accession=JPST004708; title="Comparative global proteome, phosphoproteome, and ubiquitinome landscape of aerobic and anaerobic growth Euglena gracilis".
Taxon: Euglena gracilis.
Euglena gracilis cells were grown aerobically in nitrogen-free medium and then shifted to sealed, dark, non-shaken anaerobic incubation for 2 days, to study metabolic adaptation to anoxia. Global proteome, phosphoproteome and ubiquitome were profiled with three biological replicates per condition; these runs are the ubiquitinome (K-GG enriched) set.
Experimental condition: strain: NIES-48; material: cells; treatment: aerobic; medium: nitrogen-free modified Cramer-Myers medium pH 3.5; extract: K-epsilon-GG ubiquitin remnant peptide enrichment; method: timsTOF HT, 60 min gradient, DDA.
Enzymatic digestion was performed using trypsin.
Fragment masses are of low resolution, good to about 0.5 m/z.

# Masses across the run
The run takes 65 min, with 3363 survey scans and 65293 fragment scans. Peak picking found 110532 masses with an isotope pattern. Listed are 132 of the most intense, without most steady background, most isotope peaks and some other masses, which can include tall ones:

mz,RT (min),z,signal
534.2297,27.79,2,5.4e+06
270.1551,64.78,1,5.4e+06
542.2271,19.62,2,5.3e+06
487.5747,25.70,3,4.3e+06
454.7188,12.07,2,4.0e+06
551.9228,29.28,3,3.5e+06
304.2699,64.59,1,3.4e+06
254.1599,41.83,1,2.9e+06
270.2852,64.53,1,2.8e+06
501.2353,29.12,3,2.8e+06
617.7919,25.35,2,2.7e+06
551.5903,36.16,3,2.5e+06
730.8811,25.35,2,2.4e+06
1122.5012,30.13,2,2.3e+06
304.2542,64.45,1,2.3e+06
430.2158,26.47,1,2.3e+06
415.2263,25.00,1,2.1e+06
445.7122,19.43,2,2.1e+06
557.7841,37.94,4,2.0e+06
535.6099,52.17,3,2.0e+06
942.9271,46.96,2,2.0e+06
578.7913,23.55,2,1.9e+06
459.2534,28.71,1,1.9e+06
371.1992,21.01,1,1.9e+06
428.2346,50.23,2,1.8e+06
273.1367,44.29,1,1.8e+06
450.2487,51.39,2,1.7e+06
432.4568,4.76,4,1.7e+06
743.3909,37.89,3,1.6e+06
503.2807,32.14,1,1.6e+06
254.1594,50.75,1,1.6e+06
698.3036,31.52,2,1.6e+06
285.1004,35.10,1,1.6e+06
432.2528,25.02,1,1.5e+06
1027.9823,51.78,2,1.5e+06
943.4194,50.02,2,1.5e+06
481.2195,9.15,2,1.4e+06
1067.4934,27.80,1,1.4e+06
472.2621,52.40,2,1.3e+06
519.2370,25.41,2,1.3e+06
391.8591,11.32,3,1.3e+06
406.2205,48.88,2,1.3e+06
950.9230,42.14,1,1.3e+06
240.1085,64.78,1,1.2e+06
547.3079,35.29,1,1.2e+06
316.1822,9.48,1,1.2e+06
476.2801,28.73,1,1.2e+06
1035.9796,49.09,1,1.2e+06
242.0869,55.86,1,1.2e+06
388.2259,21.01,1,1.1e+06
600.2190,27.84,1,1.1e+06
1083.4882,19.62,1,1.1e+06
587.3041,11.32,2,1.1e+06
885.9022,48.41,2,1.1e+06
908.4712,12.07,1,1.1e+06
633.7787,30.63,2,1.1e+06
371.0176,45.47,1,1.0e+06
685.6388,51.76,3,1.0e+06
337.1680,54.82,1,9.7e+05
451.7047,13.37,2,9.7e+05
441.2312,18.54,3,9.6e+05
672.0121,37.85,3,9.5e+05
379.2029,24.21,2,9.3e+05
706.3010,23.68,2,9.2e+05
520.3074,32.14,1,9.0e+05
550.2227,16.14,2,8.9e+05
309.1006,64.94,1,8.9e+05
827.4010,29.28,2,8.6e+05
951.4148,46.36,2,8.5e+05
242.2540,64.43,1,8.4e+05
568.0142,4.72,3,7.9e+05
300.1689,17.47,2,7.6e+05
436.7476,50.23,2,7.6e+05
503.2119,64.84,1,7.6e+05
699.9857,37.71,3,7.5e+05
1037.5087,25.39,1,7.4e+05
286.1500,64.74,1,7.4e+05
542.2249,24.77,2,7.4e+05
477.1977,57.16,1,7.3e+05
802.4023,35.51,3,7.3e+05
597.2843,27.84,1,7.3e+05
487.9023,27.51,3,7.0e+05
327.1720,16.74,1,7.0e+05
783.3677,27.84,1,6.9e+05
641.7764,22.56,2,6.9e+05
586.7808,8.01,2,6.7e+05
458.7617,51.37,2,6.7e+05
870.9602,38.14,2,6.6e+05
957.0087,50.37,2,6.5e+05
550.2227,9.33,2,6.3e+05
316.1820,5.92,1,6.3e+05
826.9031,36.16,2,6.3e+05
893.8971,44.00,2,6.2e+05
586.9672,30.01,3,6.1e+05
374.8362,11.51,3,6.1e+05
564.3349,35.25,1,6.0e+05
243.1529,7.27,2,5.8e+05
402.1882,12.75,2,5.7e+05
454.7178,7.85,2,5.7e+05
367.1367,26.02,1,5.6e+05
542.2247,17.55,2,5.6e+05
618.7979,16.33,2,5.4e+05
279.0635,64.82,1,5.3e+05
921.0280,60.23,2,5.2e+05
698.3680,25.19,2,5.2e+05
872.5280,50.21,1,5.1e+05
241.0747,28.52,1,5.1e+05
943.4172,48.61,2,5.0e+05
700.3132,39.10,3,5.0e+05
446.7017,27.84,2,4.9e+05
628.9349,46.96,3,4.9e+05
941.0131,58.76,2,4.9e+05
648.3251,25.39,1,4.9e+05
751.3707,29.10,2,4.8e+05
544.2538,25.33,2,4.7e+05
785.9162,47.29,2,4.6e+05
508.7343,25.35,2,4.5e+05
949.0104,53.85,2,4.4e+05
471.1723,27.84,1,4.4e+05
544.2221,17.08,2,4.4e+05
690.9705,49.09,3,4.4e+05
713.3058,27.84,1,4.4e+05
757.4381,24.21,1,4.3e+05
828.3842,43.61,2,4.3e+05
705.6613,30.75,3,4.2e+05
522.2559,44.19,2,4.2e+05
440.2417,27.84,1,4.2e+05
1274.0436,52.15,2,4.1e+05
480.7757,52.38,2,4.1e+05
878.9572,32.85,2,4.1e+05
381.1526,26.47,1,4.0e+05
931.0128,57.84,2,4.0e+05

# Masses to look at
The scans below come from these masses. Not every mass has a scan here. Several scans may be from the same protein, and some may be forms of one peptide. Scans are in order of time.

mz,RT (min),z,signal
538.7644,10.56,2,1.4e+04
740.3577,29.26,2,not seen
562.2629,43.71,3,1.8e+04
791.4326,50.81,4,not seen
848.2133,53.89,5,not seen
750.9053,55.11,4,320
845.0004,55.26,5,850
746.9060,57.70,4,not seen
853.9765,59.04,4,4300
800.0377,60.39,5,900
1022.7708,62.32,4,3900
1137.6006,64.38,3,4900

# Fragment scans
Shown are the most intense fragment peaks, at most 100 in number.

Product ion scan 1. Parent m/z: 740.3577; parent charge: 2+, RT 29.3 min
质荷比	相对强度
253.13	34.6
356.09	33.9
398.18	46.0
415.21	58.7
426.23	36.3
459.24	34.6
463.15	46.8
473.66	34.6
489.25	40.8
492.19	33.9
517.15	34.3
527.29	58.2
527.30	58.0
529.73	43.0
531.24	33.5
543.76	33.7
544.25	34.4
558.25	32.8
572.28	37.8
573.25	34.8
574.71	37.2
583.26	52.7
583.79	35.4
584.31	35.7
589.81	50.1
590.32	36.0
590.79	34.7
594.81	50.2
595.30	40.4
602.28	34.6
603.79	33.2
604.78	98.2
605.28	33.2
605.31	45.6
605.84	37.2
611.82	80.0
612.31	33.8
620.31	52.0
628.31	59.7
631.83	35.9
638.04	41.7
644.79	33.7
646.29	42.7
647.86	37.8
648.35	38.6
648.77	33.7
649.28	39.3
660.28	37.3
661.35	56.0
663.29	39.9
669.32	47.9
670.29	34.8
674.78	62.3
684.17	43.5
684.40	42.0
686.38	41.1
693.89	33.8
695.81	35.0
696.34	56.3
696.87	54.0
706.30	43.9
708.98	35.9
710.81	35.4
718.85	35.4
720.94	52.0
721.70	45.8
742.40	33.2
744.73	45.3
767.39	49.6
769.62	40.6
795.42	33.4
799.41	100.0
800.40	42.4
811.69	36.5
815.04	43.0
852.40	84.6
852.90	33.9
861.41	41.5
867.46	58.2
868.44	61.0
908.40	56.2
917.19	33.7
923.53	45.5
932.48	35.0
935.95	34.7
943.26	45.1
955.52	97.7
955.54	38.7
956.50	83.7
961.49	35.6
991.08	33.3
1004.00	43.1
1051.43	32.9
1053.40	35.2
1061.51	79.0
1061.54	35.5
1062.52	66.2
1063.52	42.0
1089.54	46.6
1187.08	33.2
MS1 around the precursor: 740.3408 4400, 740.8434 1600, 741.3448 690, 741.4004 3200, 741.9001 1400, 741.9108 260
Matches: unknown

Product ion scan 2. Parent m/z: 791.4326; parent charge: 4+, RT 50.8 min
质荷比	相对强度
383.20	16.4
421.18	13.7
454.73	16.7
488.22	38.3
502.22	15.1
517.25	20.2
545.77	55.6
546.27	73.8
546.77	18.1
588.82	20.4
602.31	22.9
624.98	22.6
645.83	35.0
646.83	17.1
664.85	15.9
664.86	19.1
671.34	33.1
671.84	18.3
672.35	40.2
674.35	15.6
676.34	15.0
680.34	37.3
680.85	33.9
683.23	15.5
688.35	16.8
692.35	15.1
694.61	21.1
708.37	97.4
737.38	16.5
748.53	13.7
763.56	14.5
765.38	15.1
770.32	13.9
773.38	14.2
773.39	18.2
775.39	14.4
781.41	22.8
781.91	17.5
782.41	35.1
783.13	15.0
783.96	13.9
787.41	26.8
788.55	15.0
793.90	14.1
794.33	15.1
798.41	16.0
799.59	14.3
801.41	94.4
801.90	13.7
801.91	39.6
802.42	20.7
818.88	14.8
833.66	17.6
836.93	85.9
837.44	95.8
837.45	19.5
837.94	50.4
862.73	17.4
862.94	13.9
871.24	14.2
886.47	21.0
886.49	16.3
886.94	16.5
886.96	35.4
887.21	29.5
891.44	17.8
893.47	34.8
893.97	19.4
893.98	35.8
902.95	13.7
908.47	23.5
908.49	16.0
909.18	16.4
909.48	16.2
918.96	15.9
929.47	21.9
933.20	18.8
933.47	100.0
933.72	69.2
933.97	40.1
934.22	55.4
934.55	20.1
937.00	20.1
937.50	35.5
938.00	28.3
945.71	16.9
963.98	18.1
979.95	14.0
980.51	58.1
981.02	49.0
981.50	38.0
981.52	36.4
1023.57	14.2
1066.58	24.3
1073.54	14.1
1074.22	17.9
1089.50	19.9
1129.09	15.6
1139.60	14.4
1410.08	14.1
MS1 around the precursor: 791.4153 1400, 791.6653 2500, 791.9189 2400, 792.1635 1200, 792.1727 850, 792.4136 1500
Matches:
1) LNHHLSALFGLSSLAWSGHLIHVAIPESR, almost certain
From: Photosystem I P700 chlorophyll a apoprotein A2 (psaB, P19431, Euglena gracilis)
Interpreted peaks: y4 at 488.22, y6 at 672.35, y8 at 908.47, y13^2+ at 708.37, y14^2+ at 801.41, y15^2+ at 837.44, y16^2+ at 893.98, y17^2+ at 937.00, y18^2+ at 980.51, y26^3+ at 933.72, b4 at 502.22, b7 at 773.39, b8 at 886.47, b9^2+ at 517.25, b10^2+ at 545.77, b11^2+ at 602.31, b12^2+ at 645.83, b15^2+ at 781.41, y8-17 at 891.44, b10-17 at 1073.54

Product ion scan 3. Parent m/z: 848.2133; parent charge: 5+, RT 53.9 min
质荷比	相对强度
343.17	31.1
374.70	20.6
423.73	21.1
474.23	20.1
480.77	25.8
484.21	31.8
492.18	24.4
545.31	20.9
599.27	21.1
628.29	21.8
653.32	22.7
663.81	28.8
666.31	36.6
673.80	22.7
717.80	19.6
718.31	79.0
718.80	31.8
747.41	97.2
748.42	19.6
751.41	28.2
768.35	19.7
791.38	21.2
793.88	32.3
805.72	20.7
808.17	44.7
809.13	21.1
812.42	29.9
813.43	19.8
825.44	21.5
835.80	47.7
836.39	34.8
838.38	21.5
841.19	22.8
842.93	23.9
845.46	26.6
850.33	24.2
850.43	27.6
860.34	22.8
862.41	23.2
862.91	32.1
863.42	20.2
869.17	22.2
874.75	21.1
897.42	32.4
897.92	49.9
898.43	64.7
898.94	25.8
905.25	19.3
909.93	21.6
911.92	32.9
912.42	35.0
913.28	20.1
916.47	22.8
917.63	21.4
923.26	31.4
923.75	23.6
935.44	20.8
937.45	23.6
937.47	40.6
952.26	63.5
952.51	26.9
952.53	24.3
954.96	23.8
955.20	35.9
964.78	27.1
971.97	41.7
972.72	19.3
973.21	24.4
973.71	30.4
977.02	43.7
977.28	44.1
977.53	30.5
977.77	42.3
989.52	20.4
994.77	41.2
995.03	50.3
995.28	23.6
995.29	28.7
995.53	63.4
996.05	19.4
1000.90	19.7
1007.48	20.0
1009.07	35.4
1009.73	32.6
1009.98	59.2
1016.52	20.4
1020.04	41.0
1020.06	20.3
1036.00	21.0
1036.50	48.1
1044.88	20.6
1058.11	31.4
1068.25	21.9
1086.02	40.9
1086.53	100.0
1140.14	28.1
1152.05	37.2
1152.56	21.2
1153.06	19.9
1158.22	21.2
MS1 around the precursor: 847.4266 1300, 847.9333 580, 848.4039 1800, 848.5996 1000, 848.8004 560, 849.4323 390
Matches:
1) TTM(+15.99)AALYTHHQYIAGFIMTGAFAHGAIFFIRDFDEEK, almost certain
From: Photosystem I P700 chlorophyll a apoprotein A2 (psaB, P19431, Euglena gracilis)
Interpreted peaks: y19^2+ at 1086.53, y20^2+ at 1152.05, b5 at 492.18, b7 at 768.35, b15^2+ at 838.38, b16^2+ at 911.92, b5-18 at 474.23

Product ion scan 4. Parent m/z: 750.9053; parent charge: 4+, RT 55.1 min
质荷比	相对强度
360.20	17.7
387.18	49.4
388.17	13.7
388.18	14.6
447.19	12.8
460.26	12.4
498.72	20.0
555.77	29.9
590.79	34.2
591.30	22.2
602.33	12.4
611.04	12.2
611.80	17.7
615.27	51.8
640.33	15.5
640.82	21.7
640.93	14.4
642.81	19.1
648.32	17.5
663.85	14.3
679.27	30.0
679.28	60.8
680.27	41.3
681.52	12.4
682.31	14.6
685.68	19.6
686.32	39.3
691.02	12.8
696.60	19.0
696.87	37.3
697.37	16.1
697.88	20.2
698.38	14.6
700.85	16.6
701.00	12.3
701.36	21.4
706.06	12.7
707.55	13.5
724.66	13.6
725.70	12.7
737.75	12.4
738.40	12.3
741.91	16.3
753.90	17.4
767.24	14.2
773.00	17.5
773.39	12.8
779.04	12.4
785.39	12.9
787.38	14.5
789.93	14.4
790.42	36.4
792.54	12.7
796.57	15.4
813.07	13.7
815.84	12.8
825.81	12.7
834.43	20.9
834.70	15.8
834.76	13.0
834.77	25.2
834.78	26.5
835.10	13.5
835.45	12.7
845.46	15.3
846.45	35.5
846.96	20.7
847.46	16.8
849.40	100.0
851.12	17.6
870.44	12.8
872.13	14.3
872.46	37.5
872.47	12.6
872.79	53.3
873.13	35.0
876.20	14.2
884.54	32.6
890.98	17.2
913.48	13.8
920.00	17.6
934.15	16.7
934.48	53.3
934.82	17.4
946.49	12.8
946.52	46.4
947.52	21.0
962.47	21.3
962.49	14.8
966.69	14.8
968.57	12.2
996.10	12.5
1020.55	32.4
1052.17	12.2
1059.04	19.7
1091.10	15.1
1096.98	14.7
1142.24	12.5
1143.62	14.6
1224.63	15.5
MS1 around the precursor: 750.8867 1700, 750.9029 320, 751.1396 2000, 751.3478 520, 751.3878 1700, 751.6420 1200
Matches:
1) SLWLTDIAHHHLAIAVLFIVAGHM(+15.99)YR, almost certain
From: Photosystem I P700 chlorophyll a apoprotein A2 (psaB, P19431, Euglena gracilis)
Interpreted peaks: y5 at 679.28, y7 at 849.40, y8 at 962.47, y12^2+ at 696.87, y15^2+ at 845.46, y24^3+ at 934.48, b3 at 387.18, b17^2+ at 946.52, b18^2+ at 1020.55, y23^3+ or a8 at 872.46, b3 iso1 at 388.17

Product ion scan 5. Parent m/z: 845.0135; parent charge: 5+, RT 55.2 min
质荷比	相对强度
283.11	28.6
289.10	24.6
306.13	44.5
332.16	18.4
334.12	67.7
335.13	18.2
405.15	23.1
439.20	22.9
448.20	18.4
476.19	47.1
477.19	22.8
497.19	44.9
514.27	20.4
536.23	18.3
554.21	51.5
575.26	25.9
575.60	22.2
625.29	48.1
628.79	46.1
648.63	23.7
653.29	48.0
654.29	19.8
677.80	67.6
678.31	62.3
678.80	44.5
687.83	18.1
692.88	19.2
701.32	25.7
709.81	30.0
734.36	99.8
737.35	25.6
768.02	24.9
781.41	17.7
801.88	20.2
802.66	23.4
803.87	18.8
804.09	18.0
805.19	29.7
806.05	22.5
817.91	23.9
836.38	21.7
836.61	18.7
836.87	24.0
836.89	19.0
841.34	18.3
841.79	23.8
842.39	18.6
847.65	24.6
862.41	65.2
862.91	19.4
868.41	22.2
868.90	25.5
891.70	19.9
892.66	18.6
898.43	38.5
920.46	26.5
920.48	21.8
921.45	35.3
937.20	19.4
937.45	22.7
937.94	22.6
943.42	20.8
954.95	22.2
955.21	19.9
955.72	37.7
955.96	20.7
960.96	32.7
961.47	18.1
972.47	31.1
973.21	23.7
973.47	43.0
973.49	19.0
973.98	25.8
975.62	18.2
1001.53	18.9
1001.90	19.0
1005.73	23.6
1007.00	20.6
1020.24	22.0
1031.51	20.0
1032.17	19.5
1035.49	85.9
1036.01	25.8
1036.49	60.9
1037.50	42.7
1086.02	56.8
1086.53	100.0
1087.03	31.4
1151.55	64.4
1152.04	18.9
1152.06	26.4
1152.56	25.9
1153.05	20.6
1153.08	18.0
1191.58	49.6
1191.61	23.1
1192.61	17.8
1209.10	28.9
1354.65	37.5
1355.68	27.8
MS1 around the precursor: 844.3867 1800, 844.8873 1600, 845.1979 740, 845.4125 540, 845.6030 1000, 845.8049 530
Against scan 3, the neutral mass is about 16.00 Da lighter. Shared peaks include that scan's y19^2+ and y20^2+. Moved by the same mass: that scan's b5 to 476.19.
Matches:
1) TTMAALYTHHQYIAGFIMTGAFAHGAIFFIRDFDEEK, highly likely
From: Photosystem I P700 chlorophyll a apoprotein A2 (psaB, P19431, Euglena gracilis)
Interpreted peaks: y14^2+ at 862.41, y18^2+ at 1035.49, y19^2+ at 1086.53, y20^2+ at 1151.55, b3 at 334.12, b5 at 476.19, b12^2+ at 709.81, b14^2+ at 801.88, b7-18 at 734.36, b9-18 at 972.47, a3 at 306.13, y3 or b4 at 405.15, b25^3+ or y15^2+ at 898.43

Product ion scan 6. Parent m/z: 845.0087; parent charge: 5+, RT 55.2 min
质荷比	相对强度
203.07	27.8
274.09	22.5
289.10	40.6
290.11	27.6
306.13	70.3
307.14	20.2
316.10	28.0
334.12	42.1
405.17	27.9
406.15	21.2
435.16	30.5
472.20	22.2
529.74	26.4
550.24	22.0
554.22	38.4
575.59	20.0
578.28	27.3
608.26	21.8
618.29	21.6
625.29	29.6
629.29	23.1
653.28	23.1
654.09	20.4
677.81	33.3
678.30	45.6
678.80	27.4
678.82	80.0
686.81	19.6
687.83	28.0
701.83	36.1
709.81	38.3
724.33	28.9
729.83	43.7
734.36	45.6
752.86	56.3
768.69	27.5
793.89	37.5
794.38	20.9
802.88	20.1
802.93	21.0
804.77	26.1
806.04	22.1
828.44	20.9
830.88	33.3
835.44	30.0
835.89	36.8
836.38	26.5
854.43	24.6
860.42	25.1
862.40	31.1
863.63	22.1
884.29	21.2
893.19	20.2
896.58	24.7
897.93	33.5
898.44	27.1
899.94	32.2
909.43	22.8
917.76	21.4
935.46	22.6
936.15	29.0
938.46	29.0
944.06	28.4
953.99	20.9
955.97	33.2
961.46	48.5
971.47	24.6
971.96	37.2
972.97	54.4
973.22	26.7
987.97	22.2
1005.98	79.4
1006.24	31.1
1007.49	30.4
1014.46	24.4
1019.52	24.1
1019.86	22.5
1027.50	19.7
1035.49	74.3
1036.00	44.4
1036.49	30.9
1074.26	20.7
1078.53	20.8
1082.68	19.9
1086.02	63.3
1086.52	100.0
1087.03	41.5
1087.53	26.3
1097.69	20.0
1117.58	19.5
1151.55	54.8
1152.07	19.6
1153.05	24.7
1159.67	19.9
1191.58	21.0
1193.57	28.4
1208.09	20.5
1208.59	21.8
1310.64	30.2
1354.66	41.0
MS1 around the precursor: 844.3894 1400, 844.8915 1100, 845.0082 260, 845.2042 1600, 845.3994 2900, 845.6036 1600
The same precursor as scan 5 and at about the same time. Shared peaks include scan 5's b3, b12^2+, y18^2+, y19^2+ and y20^2+.
Matches:
1) TTMAALYTHHQYIAGFIMTGAFAHGAIFFIRDFDEEK, highly likely
From: Photosystem I P700 chlorophyll a apoprotein A2 (psaB, P19431, Euglena gracilis)
Interpreted peaks: y7 at 938.46, y18^2+ at 1035.49, y19^2+ at 1086.52, y20^2+ at 1151.55, y21^2+ at 1208.09, y21^3+ at 806.04, y25^3+ at 935.46, b2 at 203.07, b3 at 334.12, b12^2+ at 709.81, b3-18 at 316.10, b7-18 at 734.36, b8-18 at 835.44, a3 at 306.13, y3 or b4 at 405.17

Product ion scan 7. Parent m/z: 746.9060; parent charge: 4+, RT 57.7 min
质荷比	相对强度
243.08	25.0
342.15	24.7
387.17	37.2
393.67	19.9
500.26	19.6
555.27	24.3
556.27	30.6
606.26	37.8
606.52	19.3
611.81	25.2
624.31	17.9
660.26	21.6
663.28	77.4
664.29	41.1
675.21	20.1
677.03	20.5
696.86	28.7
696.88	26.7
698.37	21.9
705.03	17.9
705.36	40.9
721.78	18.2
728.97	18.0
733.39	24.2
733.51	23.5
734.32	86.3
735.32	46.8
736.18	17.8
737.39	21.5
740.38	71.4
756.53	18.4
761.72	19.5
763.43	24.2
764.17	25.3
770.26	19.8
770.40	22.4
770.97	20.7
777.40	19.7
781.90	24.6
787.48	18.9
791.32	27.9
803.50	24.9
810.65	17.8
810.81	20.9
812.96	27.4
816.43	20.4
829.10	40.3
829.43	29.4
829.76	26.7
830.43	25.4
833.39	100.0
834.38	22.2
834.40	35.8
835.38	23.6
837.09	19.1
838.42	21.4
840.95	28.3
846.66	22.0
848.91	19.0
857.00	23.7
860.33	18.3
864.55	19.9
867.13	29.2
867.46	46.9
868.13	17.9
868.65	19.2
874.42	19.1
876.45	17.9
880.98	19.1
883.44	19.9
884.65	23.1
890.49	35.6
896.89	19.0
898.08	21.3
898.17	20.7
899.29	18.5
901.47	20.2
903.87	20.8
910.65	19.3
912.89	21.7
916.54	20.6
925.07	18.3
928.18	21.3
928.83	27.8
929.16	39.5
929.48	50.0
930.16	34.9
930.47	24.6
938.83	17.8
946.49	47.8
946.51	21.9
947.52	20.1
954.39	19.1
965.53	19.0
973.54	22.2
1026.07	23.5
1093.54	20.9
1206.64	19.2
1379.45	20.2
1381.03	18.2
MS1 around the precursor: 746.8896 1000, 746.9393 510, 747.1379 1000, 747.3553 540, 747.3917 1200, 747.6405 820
Relative to scan 4, this peptide measures about 16.00 Da lighter. Recurring here: that scan's b3. Moved by the same mass, divided by the ion's charge: scan 4's y5 to 663.28, y7 to 833.39, y8 to 946.49, y24^3+ to 929.16.
Matches:
1) SLWLTDIAHHHLAIAVLFIVAGHMYR, almost certain
From: Photosystem I P700 chlorophyll a apoprotein A2 (psaB, P19431, Euglena gracilis)
Interpreted peaks: y4 at 606.26, y5 at 663.28, y6 at 734.32, y7 at 833.39, y8 at 946.49, y9 at 1093.54, y10 at 1206.64, y24^3+ at 929.16, b3 at 387.17, b4 at 500.26, b7 at 829.43, b15^2+ at 840.95, b16^2+ at 890.49, b6-18 at 698.37, y5 iso1 at 664.29, y6 iso1 at 735.32, y7 iso1 at 834.38

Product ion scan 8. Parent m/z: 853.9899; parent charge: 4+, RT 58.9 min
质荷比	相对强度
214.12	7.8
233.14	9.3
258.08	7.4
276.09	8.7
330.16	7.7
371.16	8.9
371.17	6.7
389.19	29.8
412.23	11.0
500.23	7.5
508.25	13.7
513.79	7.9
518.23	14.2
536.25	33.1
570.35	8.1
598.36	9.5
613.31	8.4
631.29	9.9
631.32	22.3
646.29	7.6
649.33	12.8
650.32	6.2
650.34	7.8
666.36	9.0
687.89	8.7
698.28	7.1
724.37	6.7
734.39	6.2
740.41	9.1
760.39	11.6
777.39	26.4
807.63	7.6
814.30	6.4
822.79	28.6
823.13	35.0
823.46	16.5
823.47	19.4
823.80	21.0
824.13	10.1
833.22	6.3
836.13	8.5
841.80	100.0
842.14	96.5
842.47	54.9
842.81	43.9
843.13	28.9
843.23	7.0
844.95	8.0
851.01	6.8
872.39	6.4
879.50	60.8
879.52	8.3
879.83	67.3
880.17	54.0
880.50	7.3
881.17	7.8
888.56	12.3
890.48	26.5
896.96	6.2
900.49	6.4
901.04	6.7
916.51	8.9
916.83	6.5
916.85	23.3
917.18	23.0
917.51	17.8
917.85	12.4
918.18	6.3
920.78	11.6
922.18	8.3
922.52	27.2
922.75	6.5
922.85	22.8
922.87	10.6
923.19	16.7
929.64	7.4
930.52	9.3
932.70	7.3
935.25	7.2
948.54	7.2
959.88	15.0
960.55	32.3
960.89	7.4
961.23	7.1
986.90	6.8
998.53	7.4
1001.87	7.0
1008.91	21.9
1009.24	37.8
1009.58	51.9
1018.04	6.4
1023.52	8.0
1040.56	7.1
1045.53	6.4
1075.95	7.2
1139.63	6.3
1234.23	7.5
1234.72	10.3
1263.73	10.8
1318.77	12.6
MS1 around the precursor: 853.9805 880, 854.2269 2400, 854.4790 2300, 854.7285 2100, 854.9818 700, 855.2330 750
Matches:
1) STSLFLQIGPGDFLVHHAIALGLHTTTLILVK, almost certain
From: Photosystem I P700 chlorophyll a apoprotein A2 (psaB, P19431, Euglena gracilis)
Interpreted peaks: y8 at 888.56, y11^2+ at 598.36, y16^2+ at 851.01, y23^3+ at 823.13, y25^2+ at 1318.77, y25^3+ at 879.83, y26^3+ at 922.52, b3 at 276.09, b4 at 389.19, b5 at 536.25, b6 at 649.33, b7 at 777.39, b8 at 890.48, b18^2+ at 961.23, b3-18 at 258.08, b4-18 at 371.16, b5-18 at 518.23, b6-18 at 631.32, b7-17 at 760.39, b8-18 at 872.39, b9-17 at 930.52, a5 at 508.25, y24^3+ or y16-18^2+ at 842.14, b6 iso1 at 650.32

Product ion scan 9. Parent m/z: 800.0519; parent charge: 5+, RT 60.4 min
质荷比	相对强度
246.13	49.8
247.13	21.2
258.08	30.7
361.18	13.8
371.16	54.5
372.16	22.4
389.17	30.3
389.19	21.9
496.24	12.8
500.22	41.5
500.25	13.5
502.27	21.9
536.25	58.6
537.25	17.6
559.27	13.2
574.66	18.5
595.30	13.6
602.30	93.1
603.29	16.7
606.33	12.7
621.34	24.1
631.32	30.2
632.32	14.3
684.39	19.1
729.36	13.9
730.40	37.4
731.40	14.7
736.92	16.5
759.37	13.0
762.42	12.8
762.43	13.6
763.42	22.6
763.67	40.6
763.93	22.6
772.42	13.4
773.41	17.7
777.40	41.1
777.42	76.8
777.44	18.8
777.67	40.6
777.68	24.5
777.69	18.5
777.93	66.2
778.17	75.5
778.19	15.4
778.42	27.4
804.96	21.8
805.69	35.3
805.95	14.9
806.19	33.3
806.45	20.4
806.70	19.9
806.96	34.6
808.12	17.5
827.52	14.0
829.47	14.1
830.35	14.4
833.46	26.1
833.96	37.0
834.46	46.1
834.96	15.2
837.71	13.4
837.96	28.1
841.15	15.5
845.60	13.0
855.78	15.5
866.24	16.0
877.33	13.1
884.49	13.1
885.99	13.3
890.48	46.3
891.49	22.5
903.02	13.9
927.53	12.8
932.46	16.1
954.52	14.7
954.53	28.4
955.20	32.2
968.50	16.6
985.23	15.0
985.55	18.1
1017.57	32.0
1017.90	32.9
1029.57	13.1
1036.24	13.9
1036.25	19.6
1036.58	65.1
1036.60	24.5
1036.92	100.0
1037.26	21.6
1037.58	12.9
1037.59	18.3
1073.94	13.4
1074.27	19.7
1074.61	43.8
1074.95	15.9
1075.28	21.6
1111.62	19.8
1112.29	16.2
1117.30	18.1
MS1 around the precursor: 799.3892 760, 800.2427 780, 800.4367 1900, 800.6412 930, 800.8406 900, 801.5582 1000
Against scan 8, the neutral mass is about 583.29 Da heavier. Recurring here: scan 8's b4, b5, b7 and b8.
Matches:
1) STSLFLQIGPGDFLVHHAIALGLHTTTLILVKGALDAR, almost certain
From: Photosystem I P700 chlorophyll a apoprotein A2 (psaB, P19431, Euglena gracilis)
Interpreted peaks: y2 at 246.13, y3 at 361.18, y6 at 602.30, y7 at 730.40, y8 at 829.47, y21^2+ at 1074.61, y30^3+ at 1036.58, b4 at 389.17, b5 at 536.25, b7 at 777.42, b8 at 890.48, b3-18 at 258.08, b4-18 at 371.16, b6-18 at 631.32, a6 at 621.34, b7-18 or b22^3+ at 759.37, b19^2+ or y29^3+ at 1017.57, b5 iso1 at 537.25, y6 iso1 at 603.29, b6-18 iso1 at 632.32, y7 iso1 at 731.40, b8 iso1 at 891.49

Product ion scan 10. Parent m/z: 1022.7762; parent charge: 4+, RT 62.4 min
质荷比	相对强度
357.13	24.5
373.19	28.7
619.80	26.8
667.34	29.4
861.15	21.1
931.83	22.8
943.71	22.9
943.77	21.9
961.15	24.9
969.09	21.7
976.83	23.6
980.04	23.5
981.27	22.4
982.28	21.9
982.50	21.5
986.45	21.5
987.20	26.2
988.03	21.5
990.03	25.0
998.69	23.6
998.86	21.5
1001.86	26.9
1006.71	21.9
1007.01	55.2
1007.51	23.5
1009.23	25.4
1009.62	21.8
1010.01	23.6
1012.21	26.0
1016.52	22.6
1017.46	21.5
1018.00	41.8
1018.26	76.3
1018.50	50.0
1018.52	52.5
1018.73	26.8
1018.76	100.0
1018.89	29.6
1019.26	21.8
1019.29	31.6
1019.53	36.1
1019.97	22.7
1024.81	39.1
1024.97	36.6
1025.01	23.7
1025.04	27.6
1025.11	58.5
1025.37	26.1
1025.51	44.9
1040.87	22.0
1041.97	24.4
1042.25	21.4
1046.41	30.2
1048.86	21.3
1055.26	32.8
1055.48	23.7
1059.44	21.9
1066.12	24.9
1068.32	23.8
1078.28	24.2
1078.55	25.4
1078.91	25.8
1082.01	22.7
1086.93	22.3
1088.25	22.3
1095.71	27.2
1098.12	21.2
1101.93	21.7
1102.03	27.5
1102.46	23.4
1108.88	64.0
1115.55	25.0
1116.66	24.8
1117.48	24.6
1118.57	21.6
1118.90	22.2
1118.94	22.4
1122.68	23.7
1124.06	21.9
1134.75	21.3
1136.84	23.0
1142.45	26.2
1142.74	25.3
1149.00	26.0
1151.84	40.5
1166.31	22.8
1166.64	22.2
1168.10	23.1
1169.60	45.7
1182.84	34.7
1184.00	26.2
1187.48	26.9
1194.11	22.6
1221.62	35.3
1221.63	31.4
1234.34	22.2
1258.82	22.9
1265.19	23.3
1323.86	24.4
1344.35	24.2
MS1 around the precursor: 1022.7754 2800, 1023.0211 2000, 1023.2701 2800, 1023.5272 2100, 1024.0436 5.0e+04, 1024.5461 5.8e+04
Matches:
1) EAIISHLSWVTLFLGFHTLGLYVHNDVM(+15.99)QAFGTPEK via the M+1 peak, more likely than not
From: Photosystem I P700 chlorophyll a apoprotein A2 (psaB, P19431, Euglena gracilis), if the peptide is right
Interpreted peaks: y9 at 1024.81, b10 at 1136.84, b17^2+ at 976.83, y9-18 at 1006.71, b10-18 at 1118.90, y27^3+ or y18^2+ at 1018.00, y29^3+ or a10 at 1108.88

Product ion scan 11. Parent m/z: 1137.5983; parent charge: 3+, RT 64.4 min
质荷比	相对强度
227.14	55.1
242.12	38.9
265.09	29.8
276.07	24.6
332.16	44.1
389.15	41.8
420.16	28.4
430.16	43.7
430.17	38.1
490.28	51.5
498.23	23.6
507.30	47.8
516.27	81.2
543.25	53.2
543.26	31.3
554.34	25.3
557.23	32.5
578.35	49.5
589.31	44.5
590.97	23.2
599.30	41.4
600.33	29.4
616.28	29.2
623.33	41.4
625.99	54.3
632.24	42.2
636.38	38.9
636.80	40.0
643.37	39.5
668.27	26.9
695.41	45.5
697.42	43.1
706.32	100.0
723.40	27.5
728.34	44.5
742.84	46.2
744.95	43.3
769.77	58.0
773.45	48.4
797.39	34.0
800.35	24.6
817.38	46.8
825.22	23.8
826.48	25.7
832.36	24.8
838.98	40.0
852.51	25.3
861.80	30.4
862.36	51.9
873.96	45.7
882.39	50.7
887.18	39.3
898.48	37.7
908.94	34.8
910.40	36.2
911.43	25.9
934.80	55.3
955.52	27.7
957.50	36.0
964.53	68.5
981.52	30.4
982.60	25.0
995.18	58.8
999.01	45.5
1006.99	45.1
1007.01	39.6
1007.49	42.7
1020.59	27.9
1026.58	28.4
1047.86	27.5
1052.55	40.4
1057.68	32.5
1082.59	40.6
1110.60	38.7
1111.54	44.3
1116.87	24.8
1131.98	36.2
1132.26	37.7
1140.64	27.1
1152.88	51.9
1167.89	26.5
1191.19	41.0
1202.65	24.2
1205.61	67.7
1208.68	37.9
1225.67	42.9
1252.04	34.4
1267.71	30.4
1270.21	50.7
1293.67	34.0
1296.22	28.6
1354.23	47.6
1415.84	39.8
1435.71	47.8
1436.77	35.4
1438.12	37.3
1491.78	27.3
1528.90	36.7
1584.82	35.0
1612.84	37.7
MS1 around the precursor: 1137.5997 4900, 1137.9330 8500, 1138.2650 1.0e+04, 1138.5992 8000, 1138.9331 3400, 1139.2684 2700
Matches:
1) TNVDLYNGSM(+15.99)FLLFIATLALFAGWLHLEPK, highly likely
From: Photosystem I P700 chlorophyll a apoprotein A2 (psaB, P19431, Euglena gracilis)
Interpreted peaks: y5 at 623.33, y18^2+ at 1020.59, y22^2+ at 1267.71, y23^2+ at 1296.22, y26^2+ at 1491.78, b4 at 430.16, b5 at 543.25, b6 at 706.32, b10 at 1111.54, b16^2+ at 908.94, y15-18^2+ at 825.22, y17-17^2+ or y17-18^2+ at 955.52, b9 or y17^2+ at 964.53, precursor-18^3+ at 1131.98

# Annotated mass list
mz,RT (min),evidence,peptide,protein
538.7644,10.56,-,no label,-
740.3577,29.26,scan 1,no label,-
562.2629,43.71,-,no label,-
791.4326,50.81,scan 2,LNHHLSALFGLSSLAWSGHLIHVAIPESR,psaB
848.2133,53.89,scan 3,TTM(+15.99)AALYTHHQYIAGFIMTGAFAHGAIFFIRDFDEEK,psaB
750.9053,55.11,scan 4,SLWLTDIAHHHLAIAVLFIVAGHM(+15.99)YR,psaB
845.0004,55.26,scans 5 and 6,TTMAALYTHHQYIAGFIMTGAFAHGAIFFIRDFDEEK,psaB
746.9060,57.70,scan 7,SLWLTDIAHHHLAIAVLFIVAGHMYR,psaB
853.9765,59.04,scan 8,STSLFLQIGPGDFLVHHAIALGLHTTTLILVK,psaB
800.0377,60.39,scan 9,STSLFLQIGPGDFLVHHAIALGLHTTTLILVKGALDAR,psaB
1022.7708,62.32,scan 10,EAIISHLSWVTLFLGFHTLGLYVHNDVM(+15.99)QAFGTPEK via the M+1 peak (uncertain),"psaB, if the peptide is right"
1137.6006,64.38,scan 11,TNVDLYNGSM(+15.99)FLLFIATLALFAGWLHLEPK,psaB

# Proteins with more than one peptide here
- Scans 2, 3, 4, 5, 6, 7, 8, 9 and 11: 6 peptides of Photosystem I P700 chlorophyll a apoprotein A2 (psaB, P19431, Euglena gracilis). These scans cover residues 131-160, 175-203, 267-292, 366-402 and 505-542 of its 734 residues. Scan 10 may belong here too.